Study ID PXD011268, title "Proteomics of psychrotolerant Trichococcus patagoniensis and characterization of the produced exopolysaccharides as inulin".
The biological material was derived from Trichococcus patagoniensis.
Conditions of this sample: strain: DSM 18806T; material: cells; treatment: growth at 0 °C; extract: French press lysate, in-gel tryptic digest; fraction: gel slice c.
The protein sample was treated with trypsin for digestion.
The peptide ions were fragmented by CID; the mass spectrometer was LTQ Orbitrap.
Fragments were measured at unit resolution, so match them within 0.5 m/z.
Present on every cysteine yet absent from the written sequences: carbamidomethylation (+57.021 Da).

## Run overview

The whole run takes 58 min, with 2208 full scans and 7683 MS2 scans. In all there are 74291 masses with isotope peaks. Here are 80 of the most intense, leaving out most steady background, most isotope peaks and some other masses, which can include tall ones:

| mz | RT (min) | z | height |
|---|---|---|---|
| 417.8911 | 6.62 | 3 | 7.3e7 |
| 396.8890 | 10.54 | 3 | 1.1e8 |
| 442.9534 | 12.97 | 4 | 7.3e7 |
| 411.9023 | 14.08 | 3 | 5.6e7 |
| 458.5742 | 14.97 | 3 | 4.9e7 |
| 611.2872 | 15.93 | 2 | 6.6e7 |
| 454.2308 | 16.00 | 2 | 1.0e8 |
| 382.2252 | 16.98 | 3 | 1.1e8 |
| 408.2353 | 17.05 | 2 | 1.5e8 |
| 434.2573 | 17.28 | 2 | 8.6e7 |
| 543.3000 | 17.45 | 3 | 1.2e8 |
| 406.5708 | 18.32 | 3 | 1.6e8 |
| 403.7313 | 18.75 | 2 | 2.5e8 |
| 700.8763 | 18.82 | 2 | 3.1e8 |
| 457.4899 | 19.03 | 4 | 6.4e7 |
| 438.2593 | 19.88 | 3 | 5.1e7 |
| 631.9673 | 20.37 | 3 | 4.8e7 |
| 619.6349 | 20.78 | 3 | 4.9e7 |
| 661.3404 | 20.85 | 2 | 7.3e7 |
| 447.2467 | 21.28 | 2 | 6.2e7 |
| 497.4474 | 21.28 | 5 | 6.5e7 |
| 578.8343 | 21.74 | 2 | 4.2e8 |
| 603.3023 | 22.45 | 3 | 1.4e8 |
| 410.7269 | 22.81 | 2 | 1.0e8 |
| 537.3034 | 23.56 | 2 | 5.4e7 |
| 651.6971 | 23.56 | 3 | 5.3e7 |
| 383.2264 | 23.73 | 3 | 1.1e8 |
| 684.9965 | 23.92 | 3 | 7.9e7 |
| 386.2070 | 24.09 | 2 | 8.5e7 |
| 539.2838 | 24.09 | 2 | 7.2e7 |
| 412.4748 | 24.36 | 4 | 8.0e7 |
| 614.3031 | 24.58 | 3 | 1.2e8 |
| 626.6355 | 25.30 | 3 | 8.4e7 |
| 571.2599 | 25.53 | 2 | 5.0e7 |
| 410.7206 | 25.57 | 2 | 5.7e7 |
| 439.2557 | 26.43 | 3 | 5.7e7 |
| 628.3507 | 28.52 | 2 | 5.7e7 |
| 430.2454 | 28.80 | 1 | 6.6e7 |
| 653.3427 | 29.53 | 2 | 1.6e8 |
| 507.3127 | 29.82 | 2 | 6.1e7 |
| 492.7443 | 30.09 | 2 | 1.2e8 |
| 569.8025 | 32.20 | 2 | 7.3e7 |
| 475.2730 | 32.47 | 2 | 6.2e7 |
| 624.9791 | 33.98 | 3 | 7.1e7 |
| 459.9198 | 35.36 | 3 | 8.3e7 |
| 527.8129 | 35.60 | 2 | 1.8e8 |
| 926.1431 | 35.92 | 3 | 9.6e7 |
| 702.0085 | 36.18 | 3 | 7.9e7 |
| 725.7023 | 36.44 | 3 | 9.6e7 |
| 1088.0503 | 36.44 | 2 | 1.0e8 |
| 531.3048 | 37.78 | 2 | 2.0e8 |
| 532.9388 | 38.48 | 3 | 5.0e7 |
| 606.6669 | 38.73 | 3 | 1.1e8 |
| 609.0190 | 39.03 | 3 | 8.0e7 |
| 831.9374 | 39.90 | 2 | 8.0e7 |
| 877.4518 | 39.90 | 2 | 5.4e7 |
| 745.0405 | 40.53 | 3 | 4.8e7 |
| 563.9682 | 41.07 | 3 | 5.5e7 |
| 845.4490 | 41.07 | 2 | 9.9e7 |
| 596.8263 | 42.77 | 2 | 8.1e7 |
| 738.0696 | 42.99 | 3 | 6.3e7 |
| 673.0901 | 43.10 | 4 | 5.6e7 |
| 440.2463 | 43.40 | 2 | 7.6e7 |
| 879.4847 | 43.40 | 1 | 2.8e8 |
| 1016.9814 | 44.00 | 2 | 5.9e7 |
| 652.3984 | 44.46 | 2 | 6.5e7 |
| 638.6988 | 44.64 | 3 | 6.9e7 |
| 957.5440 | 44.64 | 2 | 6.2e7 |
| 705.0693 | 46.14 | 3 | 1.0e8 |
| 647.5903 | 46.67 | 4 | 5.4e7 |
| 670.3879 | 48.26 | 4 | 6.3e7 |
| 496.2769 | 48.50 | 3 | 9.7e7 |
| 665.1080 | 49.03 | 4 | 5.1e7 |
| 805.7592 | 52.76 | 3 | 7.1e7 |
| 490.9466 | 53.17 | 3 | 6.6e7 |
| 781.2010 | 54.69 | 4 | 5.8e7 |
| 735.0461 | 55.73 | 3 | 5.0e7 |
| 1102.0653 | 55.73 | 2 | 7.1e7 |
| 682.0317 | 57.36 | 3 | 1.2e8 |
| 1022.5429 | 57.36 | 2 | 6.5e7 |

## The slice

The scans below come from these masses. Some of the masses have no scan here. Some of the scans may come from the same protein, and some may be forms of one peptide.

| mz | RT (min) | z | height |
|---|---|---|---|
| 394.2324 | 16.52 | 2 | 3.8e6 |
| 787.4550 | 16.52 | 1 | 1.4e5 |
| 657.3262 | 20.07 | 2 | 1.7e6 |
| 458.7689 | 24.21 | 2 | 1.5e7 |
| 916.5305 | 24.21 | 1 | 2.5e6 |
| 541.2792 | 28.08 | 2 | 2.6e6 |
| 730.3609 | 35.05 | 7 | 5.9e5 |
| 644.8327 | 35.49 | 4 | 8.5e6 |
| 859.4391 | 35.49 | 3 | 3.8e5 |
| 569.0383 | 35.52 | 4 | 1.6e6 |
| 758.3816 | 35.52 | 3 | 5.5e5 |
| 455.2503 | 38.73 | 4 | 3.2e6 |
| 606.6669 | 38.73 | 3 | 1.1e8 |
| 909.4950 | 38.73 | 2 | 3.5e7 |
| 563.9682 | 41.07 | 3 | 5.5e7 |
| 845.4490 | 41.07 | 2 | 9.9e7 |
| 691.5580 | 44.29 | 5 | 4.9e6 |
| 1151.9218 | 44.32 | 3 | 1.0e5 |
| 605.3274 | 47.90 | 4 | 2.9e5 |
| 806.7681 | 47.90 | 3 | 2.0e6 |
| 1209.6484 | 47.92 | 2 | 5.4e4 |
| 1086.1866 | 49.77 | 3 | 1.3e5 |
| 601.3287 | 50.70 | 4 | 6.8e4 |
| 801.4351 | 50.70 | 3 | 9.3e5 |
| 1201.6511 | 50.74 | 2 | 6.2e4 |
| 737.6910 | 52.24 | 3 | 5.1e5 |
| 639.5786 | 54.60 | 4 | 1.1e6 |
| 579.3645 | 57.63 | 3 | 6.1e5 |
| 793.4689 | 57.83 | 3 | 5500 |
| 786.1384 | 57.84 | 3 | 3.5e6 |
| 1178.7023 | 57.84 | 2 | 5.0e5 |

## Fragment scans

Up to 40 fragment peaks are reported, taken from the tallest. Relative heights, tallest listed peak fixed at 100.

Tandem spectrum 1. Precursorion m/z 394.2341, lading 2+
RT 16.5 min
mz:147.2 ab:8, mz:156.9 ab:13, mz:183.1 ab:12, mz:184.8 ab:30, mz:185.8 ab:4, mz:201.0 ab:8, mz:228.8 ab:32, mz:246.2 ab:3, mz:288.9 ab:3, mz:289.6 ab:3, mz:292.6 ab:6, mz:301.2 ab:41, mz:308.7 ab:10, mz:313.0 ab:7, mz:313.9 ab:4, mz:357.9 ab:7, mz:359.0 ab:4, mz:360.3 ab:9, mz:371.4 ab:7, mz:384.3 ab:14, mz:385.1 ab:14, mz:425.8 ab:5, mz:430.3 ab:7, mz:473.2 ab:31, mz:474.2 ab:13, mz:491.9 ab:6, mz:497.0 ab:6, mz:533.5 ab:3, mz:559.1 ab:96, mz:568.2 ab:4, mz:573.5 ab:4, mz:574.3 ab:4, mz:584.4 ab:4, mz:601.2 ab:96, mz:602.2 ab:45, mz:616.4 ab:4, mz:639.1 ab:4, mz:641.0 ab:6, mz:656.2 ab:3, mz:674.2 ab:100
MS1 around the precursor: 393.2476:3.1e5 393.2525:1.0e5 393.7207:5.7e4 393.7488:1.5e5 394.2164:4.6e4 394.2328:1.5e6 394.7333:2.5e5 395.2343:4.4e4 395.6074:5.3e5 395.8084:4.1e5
Explained peaks: 674.2 y6 | 559.1 y5 | 228.8 b2 | 385.1 p-H2O++ | 201.0 a2 | 430.3 y4 | 357.9 b3 | 656.2 y6-H2O
Peptide: IDEAIVK, very strong

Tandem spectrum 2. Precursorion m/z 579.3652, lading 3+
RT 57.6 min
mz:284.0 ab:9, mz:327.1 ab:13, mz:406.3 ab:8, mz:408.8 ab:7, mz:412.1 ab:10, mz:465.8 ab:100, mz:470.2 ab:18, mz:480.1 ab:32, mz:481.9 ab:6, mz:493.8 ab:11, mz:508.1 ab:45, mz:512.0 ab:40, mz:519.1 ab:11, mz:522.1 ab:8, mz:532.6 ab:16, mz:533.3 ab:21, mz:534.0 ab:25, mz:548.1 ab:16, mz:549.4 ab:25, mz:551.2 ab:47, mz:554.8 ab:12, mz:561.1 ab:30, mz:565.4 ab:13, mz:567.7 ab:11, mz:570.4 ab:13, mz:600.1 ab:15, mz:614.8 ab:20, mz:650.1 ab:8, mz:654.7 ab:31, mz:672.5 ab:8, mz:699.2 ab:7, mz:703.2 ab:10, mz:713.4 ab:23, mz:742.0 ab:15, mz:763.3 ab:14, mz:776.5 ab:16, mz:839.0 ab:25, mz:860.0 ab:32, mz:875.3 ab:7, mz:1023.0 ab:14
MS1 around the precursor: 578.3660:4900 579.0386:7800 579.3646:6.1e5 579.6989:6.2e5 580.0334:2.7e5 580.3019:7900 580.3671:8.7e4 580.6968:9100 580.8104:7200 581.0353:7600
Explained peaks: 512.0 b10++ | 860.0 y8 | 713.4 y7 | 776.5 y15++ | 600.1 y6 | 763.3 b8 | 519.1 b6-H2O | 650.1 b7
Peptide: IAIPAALLLFIPADAVK, strong

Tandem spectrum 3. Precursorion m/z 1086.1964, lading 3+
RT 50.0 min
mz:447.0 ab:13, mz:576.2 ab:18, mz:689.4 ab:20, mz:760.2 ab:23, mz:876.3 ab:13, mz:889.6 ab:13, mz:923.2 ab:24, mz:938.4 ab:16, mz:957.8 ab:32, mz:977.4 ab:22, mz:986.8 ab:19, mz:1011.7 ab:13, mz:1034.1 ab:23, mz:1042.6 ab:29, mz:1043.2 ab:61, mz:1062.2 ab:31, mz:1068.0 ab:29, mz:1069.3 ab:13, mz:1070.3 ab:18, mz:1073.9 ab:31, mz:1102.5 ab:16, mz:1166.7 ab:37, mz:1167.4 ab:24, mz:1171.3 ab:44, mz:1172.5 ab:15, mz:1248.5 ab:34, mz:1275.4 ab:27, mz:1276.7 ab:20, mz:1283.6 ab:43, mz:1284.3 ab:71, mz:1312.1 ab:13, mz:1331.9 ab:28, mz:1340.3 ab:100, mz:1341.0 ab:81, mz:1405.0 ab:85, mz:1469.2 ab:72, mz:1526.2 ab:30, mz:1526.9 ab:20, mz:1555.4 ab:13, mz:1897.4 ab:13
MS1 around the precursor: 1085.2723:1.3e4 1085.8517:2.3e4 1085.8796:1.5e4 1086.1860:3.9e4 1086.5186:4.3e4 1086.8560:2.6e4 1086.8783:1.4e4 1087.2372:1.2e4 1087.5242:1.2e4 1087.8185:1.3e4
Explained peaks: 1340.3 b23++ | 1405.0 b24++ | 1469.2 b25++ | 1043.2 b18++ or y27+++ | 1171.3 y10 | 1283.6 b22++ | 1166.7 b20++ | 1248.5 b21++ | 957.8 b16++ | 1526.2 b26++ | 1068.0 y19-H2O++ | 1331.9 b23-H2O++ or b23-NH3++ | 1275.4 b22-H2O++ or b22-NH3++ | 923.2 y8 | 760.2 y7 | 1034.1 b18-H2O++ | 977.4 b17-H2O++ | 689.4 y6 | 986.8 b17++ | 576.2 y5 | 1070.3 y9 | 938.4 b8-H2O | 1172.5 y10 isotope | 447.0 y4 | 876.3 b15++ | 1555.4 b27++ or y27-H2O++
Peptide: QFIVYHPAFGYIAEDYGLTM[+15.9949]YALEQDGK picked at isotope +1, strong

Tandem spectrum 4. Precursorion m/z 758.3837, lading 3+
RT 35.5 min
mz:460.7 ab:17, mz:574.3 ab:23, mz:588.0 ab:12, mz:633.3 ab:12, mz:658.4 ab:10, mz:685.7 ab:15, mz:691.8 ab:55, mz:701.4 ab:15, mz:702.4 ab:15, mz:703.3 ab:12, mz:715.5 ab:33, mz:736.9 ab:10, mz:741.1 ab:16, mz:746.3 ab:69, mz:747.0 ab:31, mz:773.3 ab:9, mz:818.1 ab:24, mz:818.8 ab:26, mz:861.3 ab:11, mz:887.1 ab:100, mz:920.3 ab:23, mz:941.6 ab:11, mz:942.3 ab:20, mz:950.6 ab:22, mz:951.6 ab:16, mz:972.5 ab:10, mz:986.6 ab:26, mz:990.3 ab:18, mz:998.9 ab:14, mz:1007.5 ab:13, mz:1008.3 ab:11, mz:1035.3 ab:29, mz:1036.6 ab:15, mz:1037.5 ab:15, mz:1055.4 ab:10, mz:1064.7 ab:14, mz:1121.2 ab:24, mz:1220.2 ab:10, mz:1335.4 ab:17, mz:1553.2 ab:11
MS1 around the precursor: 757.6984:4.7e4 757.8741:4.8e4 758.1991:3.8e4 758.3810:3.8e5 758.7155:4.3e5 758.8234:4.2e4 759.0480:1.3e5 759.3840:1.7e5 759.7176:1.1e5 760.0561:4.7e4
Explained peaks: 887.1 y15++ | 691.8 y18+++ | 715.5 y19+++ | 1035.3 y9 | 818.8 y14++ | 986.6 y17++ | 920.3 y8 | 574.3 y5 | 950.6 b17++ | 990.3 b9-H2O | 460.7 y8++ | 702.4 y6 | 998.9 b18-NH3++ or b18-H2O++ | 1007.5 b18++ | 633.3 y11++ | 861.3 b8-H2O | 1055.4 b19-NH3++ or b19-H2O++ | 773.3 y7
Peptide: EATAQHLQEMVDFAKAENIK, very strong

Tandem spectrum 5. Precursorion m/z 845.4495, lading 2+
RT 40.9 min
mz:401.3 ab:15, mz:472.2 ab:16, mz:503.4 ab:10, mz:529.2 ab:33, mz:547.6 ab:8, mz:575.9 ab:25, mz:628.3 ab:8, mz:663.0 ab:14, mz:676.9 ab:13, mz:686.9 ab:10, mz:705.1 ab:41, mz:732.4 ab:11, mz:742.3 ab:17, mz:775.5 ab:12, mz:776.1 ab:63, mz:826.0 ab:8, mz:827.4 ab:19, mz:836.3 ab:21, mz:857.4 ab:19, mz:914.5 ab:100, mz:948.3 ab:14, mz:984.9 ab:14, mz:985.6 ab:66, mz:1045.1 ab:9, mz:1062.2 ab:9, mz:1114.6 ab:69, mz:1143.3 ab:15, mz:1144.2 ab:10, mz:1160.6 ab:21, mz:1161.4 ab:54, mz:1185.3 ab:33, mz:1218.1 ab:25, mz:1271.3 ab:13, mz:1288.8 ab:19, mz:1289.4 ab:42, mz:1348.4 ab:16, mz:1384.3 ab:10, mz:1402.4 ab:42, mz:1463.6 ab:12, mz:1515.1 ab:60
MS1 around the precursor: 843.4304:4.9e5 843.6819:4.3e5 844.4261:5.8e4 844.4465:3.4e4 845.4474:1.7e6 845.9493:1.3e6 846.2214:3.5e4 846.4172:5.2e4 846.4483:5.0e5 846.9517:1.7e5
Explained peaks: 914.5 y9 | 1114.6 y11 | 985.6 y10 | 776.1 b7 | 1161.4 b11 | 1289.4 b13 | 1402.4 b14 | 705.1 b6 | 1185.3 y12 | 529.2 y5 | 575.9 b5 | 836.3 p-H2O++ | 857.4 y8 | 742.3 y7 | 1348.4 y13 | 472.2 y4 | 401.3 y3 | 1143.3 b11-H2O | 948.3 b9 | 1271.3 b13-H2O | 1463.6 y14 | 732.4 y14++ | 1144.2 b11-H2O isotope | 1062.2 b10 | 628.3 y6
Peptide: LLDYAEAGDNVGALLR, very strong

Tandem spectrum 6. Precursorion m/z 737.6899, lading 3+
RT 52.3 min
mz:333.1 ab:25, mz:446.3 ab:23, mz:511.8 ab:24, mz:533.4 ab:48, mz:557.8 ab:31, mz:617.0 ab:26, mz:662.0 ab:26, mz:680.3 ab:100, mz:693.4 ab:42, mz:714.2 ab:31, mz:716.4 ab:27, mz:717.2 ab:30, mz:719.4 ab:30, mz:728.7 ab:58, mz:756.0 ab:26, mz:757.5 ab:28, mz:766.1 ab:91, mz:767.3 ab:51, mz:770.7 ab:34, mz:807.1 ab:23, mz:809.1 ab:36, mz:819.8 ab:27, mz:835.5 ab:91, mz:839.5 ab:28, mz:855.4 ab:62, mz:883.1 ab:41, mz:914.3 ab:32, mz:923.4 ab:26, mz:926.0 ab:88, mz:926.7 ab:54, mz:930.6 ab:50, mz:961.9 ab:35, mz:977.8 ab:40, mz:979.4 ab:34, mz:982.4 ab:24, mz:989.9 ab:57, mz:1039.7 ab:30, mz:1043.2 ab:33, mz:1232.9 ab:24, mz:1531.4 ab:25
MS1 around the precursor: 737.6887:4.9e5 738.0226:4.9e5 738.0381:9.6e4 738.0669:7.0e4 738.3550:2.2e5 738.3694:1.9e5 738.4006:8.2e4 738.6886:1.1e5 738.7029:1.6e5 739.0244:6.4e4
Explained peaks: 680.3 y6 | 766.1 b13++ | 533.4 y5 | 717.2 b12++ | 757.5 b13-H2O++ | 1531.4 b13 | 333.1 y3 | 446.3 y4
Peptide: [-17.0265]-QTDKPFM[+15.9949]MPIEDVFSITGR, weak; [-17.0265]-QTDKPFMM[+15.9949]PIEDVFSITGR, weak
Localization is not certain.

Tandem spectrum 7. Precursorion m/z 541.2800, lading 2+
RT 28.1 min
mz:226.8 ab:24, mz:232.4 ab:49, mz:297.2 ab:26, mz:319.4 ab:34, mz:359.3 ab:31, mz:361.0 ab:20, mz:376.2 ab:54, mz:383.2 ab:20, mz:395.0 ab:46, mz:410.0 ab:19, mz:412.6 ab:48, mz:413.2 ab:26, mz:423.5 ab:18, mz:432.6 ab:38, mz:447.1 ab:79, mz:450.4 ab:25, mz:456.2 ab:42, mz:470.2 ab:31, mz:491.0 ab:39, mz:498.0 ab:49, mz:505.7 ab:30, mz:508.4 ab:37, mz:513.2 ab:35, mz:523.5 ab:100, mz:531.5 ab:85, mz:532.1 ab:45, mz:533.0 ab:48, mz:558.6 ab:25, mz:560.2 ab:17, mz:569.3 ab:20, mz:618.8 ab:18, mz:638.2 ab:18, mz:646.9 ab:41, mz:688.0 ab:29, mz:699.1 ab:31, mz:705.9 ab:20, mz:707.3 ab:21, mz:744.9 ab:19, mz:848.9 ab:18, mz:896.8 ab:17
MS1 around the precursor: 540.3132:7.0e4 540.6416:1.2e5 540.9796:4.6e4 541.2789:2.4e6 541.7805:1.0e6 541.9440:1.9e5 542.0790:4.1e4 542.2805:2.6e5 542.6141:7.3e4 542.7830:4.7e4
Explained peaks: 447.1 y5 | 376.2 y4 | 232.4 y2 | 498.0 y10++ | 532.1 p-H2O++ | 319.4 y3 | 707.3 y7 | 560.2 y6
Peptide: SVGMFIAGSGR, very strong

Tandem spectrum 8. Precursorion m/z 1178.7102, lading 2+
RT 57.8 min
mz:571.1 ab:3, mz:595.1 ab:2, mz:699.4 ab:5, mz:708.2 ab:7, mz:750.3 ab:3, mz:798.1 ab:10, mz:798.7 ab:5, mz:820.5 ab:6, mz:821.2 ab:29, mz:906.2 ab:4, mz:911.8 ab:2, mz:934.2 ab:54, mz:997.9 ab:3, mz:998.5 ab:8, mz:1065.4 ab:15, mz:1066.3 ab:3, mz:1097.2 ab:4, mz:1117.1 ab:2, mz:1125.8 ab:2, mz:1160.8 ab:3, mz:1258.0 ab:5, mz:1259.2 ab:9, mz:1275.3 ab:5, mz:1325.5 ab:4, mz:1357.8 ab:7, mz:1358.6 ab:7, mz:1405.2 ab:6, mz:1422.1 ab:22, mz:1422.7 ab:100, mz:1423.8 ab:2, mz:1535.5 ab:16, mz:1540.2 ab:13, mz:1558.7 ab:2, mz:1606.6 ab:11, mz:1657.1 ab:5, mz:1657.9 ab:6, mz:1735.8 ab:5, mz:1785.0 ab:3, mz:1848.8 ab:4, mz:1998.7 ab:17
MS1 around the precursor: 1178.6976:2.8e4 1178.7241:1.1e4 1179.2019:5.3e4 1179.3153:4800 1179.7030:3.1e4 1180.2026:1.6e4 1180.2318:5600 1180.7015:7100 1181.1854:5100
Explained peaks: 1422.7 y13 | 934.2 b9 | 821.2 b8 | 1535.5 y14 | 1065.4 y20++ | 1606.6 y15 | 798.1 y7 | 998.5 y9 | 1657.9 b16 | 1735.8 y16 | 1848.8 y17 | 1325.5 y12 | 1097.2 y10 | 906.2 a9 | 750.3 b7 | 571.1 y5 | 1423.8 y13 isotope | 1558.7 b15
Peptide: IIPAILEALPEVVSIVQNVNPK, very strong

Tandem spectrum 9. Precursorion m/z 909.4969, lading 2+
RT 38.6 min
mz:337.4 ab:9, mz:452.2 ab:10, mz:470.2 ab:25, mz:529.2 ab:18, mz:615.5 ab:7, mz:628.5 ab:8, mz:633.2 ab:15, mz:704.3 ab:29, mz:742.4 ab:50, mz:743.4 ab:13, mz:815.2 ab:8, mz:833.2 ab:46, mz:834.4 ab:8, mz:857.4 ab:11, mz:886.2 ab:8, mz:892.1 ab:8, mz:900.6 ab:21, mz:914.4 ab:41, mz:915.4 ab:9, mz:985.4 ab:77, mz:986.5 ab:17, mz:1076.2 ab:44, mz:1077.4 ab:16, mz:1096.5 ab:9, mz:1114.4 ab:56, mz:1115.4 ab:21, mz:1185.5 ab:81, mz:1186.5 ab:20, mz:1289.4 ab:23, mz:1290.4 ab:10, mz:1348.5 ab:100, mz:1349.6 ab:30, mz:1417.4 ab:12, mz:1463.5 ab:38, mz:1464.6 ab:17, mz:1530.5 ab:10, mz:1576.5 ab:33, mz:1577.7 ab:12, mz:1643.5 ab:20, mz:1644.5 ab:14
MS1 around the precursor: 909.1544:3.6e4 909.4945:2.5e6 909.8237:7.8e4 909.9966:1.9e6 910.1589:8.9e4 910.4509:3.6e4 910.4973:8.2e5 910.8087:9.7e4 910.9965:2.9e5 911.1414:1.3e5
Relative to scan 5, the neutral mass is about 128.09 Da heavier. The peaks in common include scan 5's y7, y8, y9, y10, y11, y12, y13 and y14. Moved by the same mass: that scan's b5 to 704.3 (b6 here), b6 to 833.2 (b7 here), b9 to 1076.2 (b10 here), b11 to 1289.4 (b12 here), b13 to 1417.4 (b14 here).
Explained peaks: 1348.5 y13 | 1185.5 y12 | 985.4 y10 | 1114.4 y11 | 742.4 y7 | 833.2 b7 | 1076.2 b10 | 914.4 y9 | 1463.5 y14 | 1576.5 y15 | 1349.6 y13 isotope | 704.3 b6 | 470.2 b4 | 1289.4 b12 | 900.6 p-H2O++ | 1115.4 y11 isotope | 1186.5 y12 isotope | 1643.5 b16 | 529.2 y5 | 986.5 y10 isotope | 1464.6 y14 isotope | 1077.4 b10 isotope | 633.2 b5 | 1644.5 b16 isotope | 743.4 y7 isotope | 1417.4 b14 | 857.4 y8 | 1290.4 b12 isotope | 452.2 b4-H2O | 1530.5 b15 | 1096.5 y11-H2O | 915.4 y9 isotope | 628.5 y6 | 886.2 b8-H2O | 815.2 b7-H2O | 834.4 b7 isotope | 615.5 b5-H2O
Peptide: KLLDYAEAGDNVGALLR, very strong

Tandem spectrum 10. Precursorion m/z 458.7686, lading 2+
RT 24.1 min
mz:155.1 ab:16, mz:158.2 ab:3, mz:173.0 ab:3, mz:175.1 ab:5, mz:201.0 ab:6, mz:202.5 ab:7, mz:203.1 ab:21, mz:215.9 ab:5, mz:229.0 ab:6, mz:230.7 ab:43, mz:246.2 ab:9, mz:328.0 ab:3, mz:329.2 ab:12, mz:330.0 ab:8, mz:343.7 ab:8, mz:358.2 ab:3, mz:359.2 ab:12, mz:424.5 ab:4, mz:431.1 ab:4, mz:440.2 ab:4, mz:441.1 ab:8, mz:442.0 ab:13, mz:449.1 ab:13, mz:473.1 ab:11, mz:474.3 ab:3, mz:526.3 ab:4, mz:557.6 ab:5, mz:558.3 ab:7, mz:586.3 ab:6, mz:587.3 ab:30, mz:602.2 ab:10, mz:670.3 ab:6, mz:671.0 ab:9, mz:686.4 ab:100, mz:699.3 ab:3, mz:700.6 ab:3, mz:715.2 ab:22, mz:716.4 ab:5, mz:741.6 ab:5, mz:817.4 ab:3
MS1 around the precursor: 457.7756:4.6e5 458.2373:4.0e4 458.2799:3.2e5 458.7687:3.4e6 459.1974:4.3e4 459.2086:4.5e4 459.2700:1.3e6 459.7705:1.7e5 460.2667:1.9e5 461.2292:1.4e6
Explained peaks: 686.4 y6 | 587.3 y5 | 203.1 a2 | 359.2 y3 | 246.2 y2 | 343.7 y6++ | 558.3 b5 | 229.0 y2-NH3 | 175.1 y1 | 817.4 y7
Peptide: VMVEVIAR, strong

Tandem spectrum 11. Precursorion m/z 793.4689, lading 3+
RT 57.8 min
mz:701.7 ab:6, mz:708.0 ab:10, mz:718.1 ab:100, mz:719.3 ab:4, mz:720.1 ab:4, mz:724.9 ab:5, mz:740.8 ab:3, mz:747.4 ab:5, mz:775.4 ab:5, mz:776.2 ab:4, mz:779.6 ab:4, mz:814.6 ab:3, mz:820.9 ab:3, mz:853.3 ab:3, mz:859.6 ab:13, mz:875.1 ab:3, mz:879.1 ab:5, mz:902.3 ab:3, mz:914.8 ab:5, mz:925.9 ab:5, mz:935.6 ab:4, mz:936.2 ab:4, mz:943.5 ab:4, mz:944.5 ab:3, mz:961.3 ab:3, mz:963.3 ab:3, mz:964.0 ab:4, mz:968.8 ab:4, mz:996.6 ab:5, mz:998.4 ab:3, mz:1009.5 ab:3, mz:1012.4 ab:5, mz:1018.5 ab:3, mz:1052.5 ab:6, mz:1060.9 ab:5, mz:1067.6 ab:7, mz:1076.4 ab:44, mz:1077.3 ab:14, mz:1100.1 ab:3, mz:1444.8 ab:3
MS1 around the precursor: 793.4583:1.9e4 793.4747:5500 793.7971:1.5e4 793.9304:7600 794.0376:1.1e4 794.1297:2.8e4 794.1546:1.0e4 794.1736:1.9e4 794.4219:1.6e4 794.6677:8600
Explained peaks: 1076.4 y20++ | 936.2 y17++ | 779.6 y14++ | 1444.8 y13
Peptide: IIPAILEALPEVVSIVQNVNPK plus a sodium ion in place of a proton (+21.982 Da), site not determined, weak

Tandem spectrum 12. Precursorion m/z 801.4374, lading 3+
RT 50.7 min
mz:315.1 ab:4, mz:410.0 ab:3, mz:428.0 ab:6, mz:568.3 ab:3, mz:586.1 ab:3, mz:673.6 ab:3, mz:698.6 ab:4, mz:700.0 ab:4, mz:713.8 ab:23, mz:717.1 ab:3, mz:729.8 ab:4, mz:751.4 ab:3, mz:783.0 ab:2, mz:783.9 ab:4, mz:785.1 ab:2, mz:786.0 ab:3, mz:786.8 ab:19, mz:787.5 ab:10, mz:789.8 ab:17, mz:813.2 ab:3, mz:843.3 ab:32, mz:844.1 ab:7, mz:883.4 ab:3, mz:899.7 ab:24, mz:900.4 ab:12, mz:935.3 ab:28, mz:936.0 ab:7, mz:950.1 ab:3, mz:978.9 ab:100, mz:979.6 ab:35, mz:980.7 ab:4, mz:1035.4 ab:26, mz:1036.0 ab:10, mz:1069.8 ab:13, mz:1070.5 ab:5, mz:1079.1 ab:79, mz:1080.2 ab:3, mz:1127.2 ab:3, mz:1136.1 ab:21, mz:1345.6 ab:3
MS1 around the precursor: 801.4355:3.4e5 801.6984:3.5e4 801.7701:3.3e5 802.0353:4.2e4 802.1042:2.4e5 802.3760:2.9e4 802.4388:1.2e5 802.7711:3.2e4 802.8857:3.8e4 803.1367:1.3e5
Explained peaks: 978.9 y18++ | 1079.1 y20++ | 843.3 y15++ or b16-H2O++ | 935.3 y17++ | 1035.4 y19++ | 1136.1 y21++ | 786.8 y14++ | 900.4 y16++ or b17-H2O++ | 315.1 b3-H2O | 1127.2 y21-H2O++ | 568.3 y5-H2O | 1345.6 y12 | 673.6 y12++
Peptide: MNSISAILNLTEDETALKPLTK, very strong

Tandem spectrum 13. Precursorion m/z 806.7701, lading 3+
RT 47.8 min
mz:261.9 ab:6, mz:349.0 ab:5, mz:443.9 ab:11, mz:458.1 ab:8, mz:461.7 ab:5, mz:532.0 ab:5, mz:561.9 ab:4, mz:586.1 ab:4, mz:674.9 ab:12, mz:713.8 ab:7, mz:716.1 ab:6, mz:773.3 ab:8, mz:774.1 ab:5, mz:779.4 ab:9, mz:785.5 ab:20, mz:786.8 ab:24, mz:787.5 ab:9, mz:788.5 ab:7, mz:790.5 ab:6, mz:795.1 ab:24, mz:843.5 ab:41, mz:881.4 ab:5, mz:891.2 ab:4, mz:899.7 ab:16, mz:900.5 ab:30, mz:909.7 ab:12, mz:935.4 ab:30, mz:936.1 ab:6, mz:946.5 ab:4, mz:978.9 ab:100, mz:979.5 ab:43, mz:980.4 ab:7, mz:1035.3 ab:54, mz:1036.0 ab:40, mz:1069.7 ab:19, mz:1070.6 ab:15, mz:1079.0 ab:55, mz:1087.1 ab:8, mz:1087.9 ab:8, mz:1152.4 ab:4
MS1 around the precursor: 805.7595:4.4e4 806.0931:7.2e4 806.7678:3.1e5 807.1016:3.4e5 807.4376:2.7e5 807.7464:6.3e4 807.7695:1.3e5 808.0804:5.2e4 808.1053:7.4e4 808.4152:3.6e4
Against scan 12, the neutral mass is about 16.00 Da heavier. Shared peaks include scan 12's y14++, y17++, y18++, y19++ and y20++.
Explained peaks: 978.9 y18++ | 1079.0 y20++ | 1035.3 y19++ | 843.5 y15++ | 900.5 y16++ | 935.4 y17++ | 786.8 y14++ | 458.1 y4 | 261.9 b2 | 349.0 b3 | 891.2 y16-H2O++
Peptide: M[+15.9949]NSISAILNLTEDETALKPLTK, strong

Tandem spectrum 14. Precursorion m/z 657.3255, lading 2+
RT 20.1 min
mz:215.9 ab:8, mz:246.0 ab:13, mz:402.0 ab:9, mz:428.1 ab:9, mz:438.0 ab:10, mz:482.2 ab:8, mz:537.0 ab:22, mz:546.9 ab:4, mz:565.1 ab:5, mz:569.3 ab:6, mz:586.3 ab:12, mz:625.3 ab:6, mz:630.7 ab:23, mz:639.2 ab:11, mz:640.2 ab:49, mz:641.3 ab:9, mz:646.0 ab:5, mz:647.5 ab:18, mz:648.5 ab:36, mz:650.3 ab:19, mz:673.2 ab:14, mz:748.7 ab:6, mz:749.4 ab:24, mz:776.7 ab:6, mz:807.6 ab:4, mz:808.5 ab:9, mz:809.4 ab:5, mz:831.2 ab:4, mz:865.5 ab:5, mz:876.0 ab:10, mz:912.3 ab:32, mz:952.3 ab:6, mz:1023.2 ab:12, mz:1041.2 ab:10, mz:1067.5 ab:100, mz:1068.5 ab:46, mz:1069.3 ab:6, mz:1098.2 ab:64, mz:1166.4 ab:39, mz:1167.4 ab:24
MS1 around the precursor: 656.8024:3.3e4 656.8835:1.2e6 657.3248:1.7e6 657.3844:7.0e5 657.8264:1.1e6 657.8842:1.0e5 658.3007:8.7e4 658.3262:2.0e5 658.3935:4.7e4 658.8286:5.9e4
Explained peaks: 1098.2 y10 | 648.5 p-H2O++ | 912.3 y8 | 749.4 y7 | 537.0 y5 | 650.3 y6 | 1023.2 b9 | 438.0 y4 | 1041.2 y9 | 402.0 b4 | 646.0 b6-H2O | 565.1 b5 | 546.9 b5-H2O
Peptide: SQGEYVIVM[+15.9949]GSK, very strong

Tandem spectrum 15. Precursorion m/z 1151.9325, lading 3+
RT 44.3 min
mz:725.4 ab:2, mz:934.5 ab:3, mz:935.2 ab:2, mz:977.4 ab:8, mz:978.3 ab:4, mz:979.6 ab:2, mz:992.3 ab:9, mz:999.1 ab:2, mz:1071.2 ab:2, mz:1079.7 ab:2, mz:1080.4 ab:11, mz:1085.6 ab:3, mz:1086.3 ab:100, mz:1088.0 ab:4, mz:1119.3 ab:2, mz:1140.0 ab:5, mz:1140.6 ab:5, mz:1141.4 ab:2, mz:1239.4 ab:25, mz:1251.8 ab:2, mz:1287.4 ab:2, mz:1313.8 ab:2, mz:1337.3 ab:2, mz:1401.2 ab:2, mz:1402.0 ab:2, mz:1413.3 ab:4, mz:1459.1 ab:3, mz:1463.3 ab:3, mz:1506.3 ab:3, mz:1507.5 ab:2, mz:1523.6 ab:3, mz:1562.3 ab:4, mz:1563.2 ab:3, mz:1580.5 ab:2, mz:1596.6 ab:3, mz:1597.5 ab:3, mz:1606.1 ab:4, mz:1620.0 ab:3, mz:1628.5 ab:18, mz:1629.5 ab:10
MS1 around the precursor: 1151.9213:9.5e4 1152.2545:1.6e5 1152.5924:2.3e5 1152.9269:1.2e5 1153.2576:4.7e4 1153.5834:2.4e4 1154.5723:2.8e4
Explained peaks: 1086.3 y29+++ | 1239.4 b23++ | 1628.5 y29++ | 1080.4 y29-NH3+++ or y29-H2O+++ | 992.3 y17++ | 977.4 y8 | 1606.1 b29++ | 978.3 y8 isotope | 1562.3 b28++ | 1459.1 y26++ | 1251.8 y22++ | 1287.4 y23++
Peptide: VVPLEDEVAAVYADRTFESGGRDPHIWLSPK, strong

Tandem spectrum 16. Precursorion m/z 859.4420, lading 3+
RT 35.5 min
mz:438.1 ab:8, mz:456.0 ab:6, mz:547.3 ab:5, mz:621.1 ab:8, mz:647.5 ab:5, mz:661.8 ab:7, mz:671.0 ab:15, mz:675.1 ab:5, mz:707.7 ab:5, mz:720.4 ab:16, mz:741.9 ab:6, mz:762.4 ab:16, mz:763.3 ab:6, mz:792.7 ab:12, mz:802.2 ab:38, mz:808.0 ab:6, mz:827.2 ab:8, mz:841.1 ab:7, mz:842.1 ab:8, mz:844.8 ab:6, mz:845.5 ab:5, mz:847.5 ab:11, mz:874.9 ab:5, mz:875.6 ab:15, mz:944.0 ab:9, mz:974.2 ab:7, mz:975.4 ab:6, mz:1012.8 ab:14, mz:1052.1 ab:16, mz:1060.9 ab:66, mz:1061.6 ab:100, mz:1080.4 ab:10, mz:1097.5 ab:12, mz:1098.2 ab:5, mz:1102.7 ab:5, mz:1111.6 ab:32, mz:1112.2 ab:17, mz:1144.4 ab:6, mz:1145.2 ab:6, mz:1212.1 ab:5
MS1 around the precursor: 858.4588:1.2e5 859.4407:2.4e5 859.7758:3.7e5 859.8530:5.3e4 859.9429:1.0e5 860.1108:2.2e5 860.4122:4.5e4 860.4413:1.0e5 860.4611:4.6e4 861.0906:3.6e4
Explained peaks: 1060.9 y19++ | 802.2 b15++ | 1111.6 y20++ | 762.4 y7 | 720.4 b14++ or b20+++ | 1052.1 y19-H2O++ | 671.0 b13++ | 875.6 y8 | 1012.8 y18++ | 792.7 b15-H2O++ | 1080.4 b20++ | 944.0 y17++ | 438.1 b5-H2O or y8++ | 827.2 y23+++ | 661.8 b13-H2O++ | 1144.4 b21++ | 763.3 y7 isotope | 707.7 y19+++ | 547.3 y5 | 675.1 y6
Peptide: PGSITPHTTFTAEVYVLSKEEGGR, very strong

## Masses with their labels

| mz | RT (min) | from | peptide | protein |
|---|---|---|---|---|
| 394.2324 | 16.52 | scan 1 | IDEAIVK | 23S rRNA m(5)U-1939 methyltransferase (A0A2T5IMB5) |
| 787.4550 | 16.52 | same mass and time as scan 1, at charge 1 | IDEAIVK | 23S rRNA m(5)U-1939 methyltransferase (A0A2T5IMB5) |
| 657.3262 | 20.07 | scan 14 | SQGEYVIVM[+15.9949]GSK | Glucose-1-phosphate adenylyltransferase (A0A2T5IN24) |
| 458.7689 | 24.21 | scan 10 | VMVEVIAR | Zinc transport system substrate-binding protein (A0A2T5IQ09) |
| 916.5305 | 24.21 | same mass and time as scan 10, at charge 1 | VMVEVIAR | Zinc transport system substrate-binding protein (A0A2T5IQ09) |
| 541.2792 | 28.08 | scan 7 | SVGMFIAGSGR | Glucose-1-phosphate adenylyltransferase (A0A2T5IN24) |
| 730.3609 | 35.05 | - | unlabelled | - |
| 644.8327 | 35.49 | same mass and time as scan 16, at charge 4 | PGSITPHTTFTAEVYVLSKEEGGR | tuf |
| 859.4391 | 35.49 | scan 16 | PGSITPHTTFTAEVYVLSKEEGGR | tuf |
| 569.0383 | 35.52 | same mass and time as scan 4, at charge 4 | EATAQHLQEMVDFAKAENIK | Zinc transport system substrate-binding protein (A0A2T5IQ09) |
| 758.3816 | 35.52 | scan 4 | EATAQHLQEMVDFAKAENIK | Zinc transport system substrate-binding protein (A0A2T5IQ09) |
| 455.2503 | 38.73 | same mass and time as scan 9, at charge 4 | KLLDYAEAGDNVGALLR | tuf |
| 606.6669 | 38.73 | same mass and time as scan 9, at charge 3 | KLLDYAEAGDNVGALLR | tuf |
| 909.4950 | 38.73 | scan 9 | KLLDYAEAGDNVGALLR | tuf |
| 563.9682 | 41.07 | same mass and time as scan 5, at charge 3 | LLDYAEAGDNVGALLR | tuf |
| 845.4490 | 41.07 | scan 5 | LLDYAEAGDNVGALLR | tuf |
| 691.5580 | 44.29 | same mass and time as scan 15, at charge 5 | VVPLEDEVAAVYADRTFESGGRDPHIWLSPK | Zinc transport system substrate-binding protein (A0A2T5IQ09) |
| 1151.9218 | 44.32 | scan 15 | VVPLEDEVAAVYADRTFESGGRDPHIWLSPK | Zinc transport system substrate-binding protein (A0A2T5IQ09) |
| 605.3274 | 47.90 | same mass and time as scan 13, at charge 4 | M[+15.9949]NSISAILNLTEDETALKPLTK | Glucose-1-phosphate adenylyltransferase (A0A2T5IN24) |
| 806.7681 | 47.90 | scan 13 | M[+15.9949]NSISAILNLTEDETALKPLTK | Glucose-1-phosphate adenylyltransferase (A0A2T5IN24) |
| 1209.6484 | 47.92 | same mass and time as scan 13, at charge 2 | M[+15.9949]NSISAILNLTEDETALKPLTK | Glucose-1-phosphate adenylyltransferase (A0A2T5IN24) |
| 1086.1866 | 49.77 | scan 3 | QFIVYHPAFGYIAEDYGLTM[+15.9949]YALEQDGK picked at isotope +1 | Zinc transport system substrate-binding protein (A0A2T5IQ09) |
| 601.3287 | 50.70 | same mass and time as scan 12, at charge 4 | MNSISAILNLTEDETALKPLTK | Glucose-1-phosphate adenylyltransferase (A0A2T5IN24) |
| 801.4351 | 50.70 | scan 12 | MNSISAILNLTEDETALKPLTK | Glucose-1-phosphate adenylyltransferase (A0A2T5IN24) |
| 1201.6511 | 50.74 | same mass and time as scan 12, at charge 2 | MNSISAILNLTEDETALKPLTK | Glucose-1-phosphate adenylyltransferase (A0A2T5IN24) |
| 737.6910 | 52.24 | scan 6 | [-17.0265]-QTDKPFM[+15.9949]MPIEDVFSITGR (site uncertain) | tuf |
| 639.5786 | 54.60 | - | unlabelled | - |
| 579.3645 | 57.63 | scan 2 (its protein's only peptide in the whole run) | IAIPAALLLFIPADAVK | PTS system mannose-specific IIC component (A0A2T5IL07) (rests on one peptide) |
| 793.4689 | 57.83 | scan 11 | IIPAILEALPEVVSIVQNVNPK with a sodium ion in place of a proton (+21.982 Da); the site is not settled (only a guess) | 23S rRNA m(5)U-1939 methyltransferase (A0A2T5IMB5), if the peptide is right |
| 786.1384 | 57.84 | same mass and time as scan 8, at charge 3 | IIPAILEALPEVVSIVQNVNPK | 23S rRNA m(5)U-1939 methyltransferase (A0A2T5IMB5) |
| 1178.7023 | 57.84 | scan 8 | IIPAILEALPEVVSIVQNVNPK | 23S rRNA m(5)U-1939 methyltransferase (A0A2T5IMB5) |

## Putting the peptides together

- Scans 1 and 8: 2 peptides of 23S rRNA m(5)U-1939 methyltransferase (C8U37_10689, A0A2T5IMB5). These scans cover residues 174-180 and 233-254 of its 460 residues. Scan 11 may belong here too.
- Scans 3, 4, 10 and 15: 4 peptides of Zinc transport system substrate-binding protein (C8U37_10214, A0A2T5IQ09). These scans cover residues 111-141, 145-152 and 194-241 of its 291 residues.
- Scans 5, 6, 9 and 16: 4 peptides of Elongation factor Tu (tuf, A0A2T5IP87). These scans cover residues 206-224, 265-281 and 297-320 of its 395 residues.
- Scans 7, 12, 13 and 14: 3 peptides of Glucose-1-phosphate adenylyltransferase (C8U37_105120, A0A2T5IN24). These scans cover residues 3-24, 54-64 and 118-129 of its 381 residues.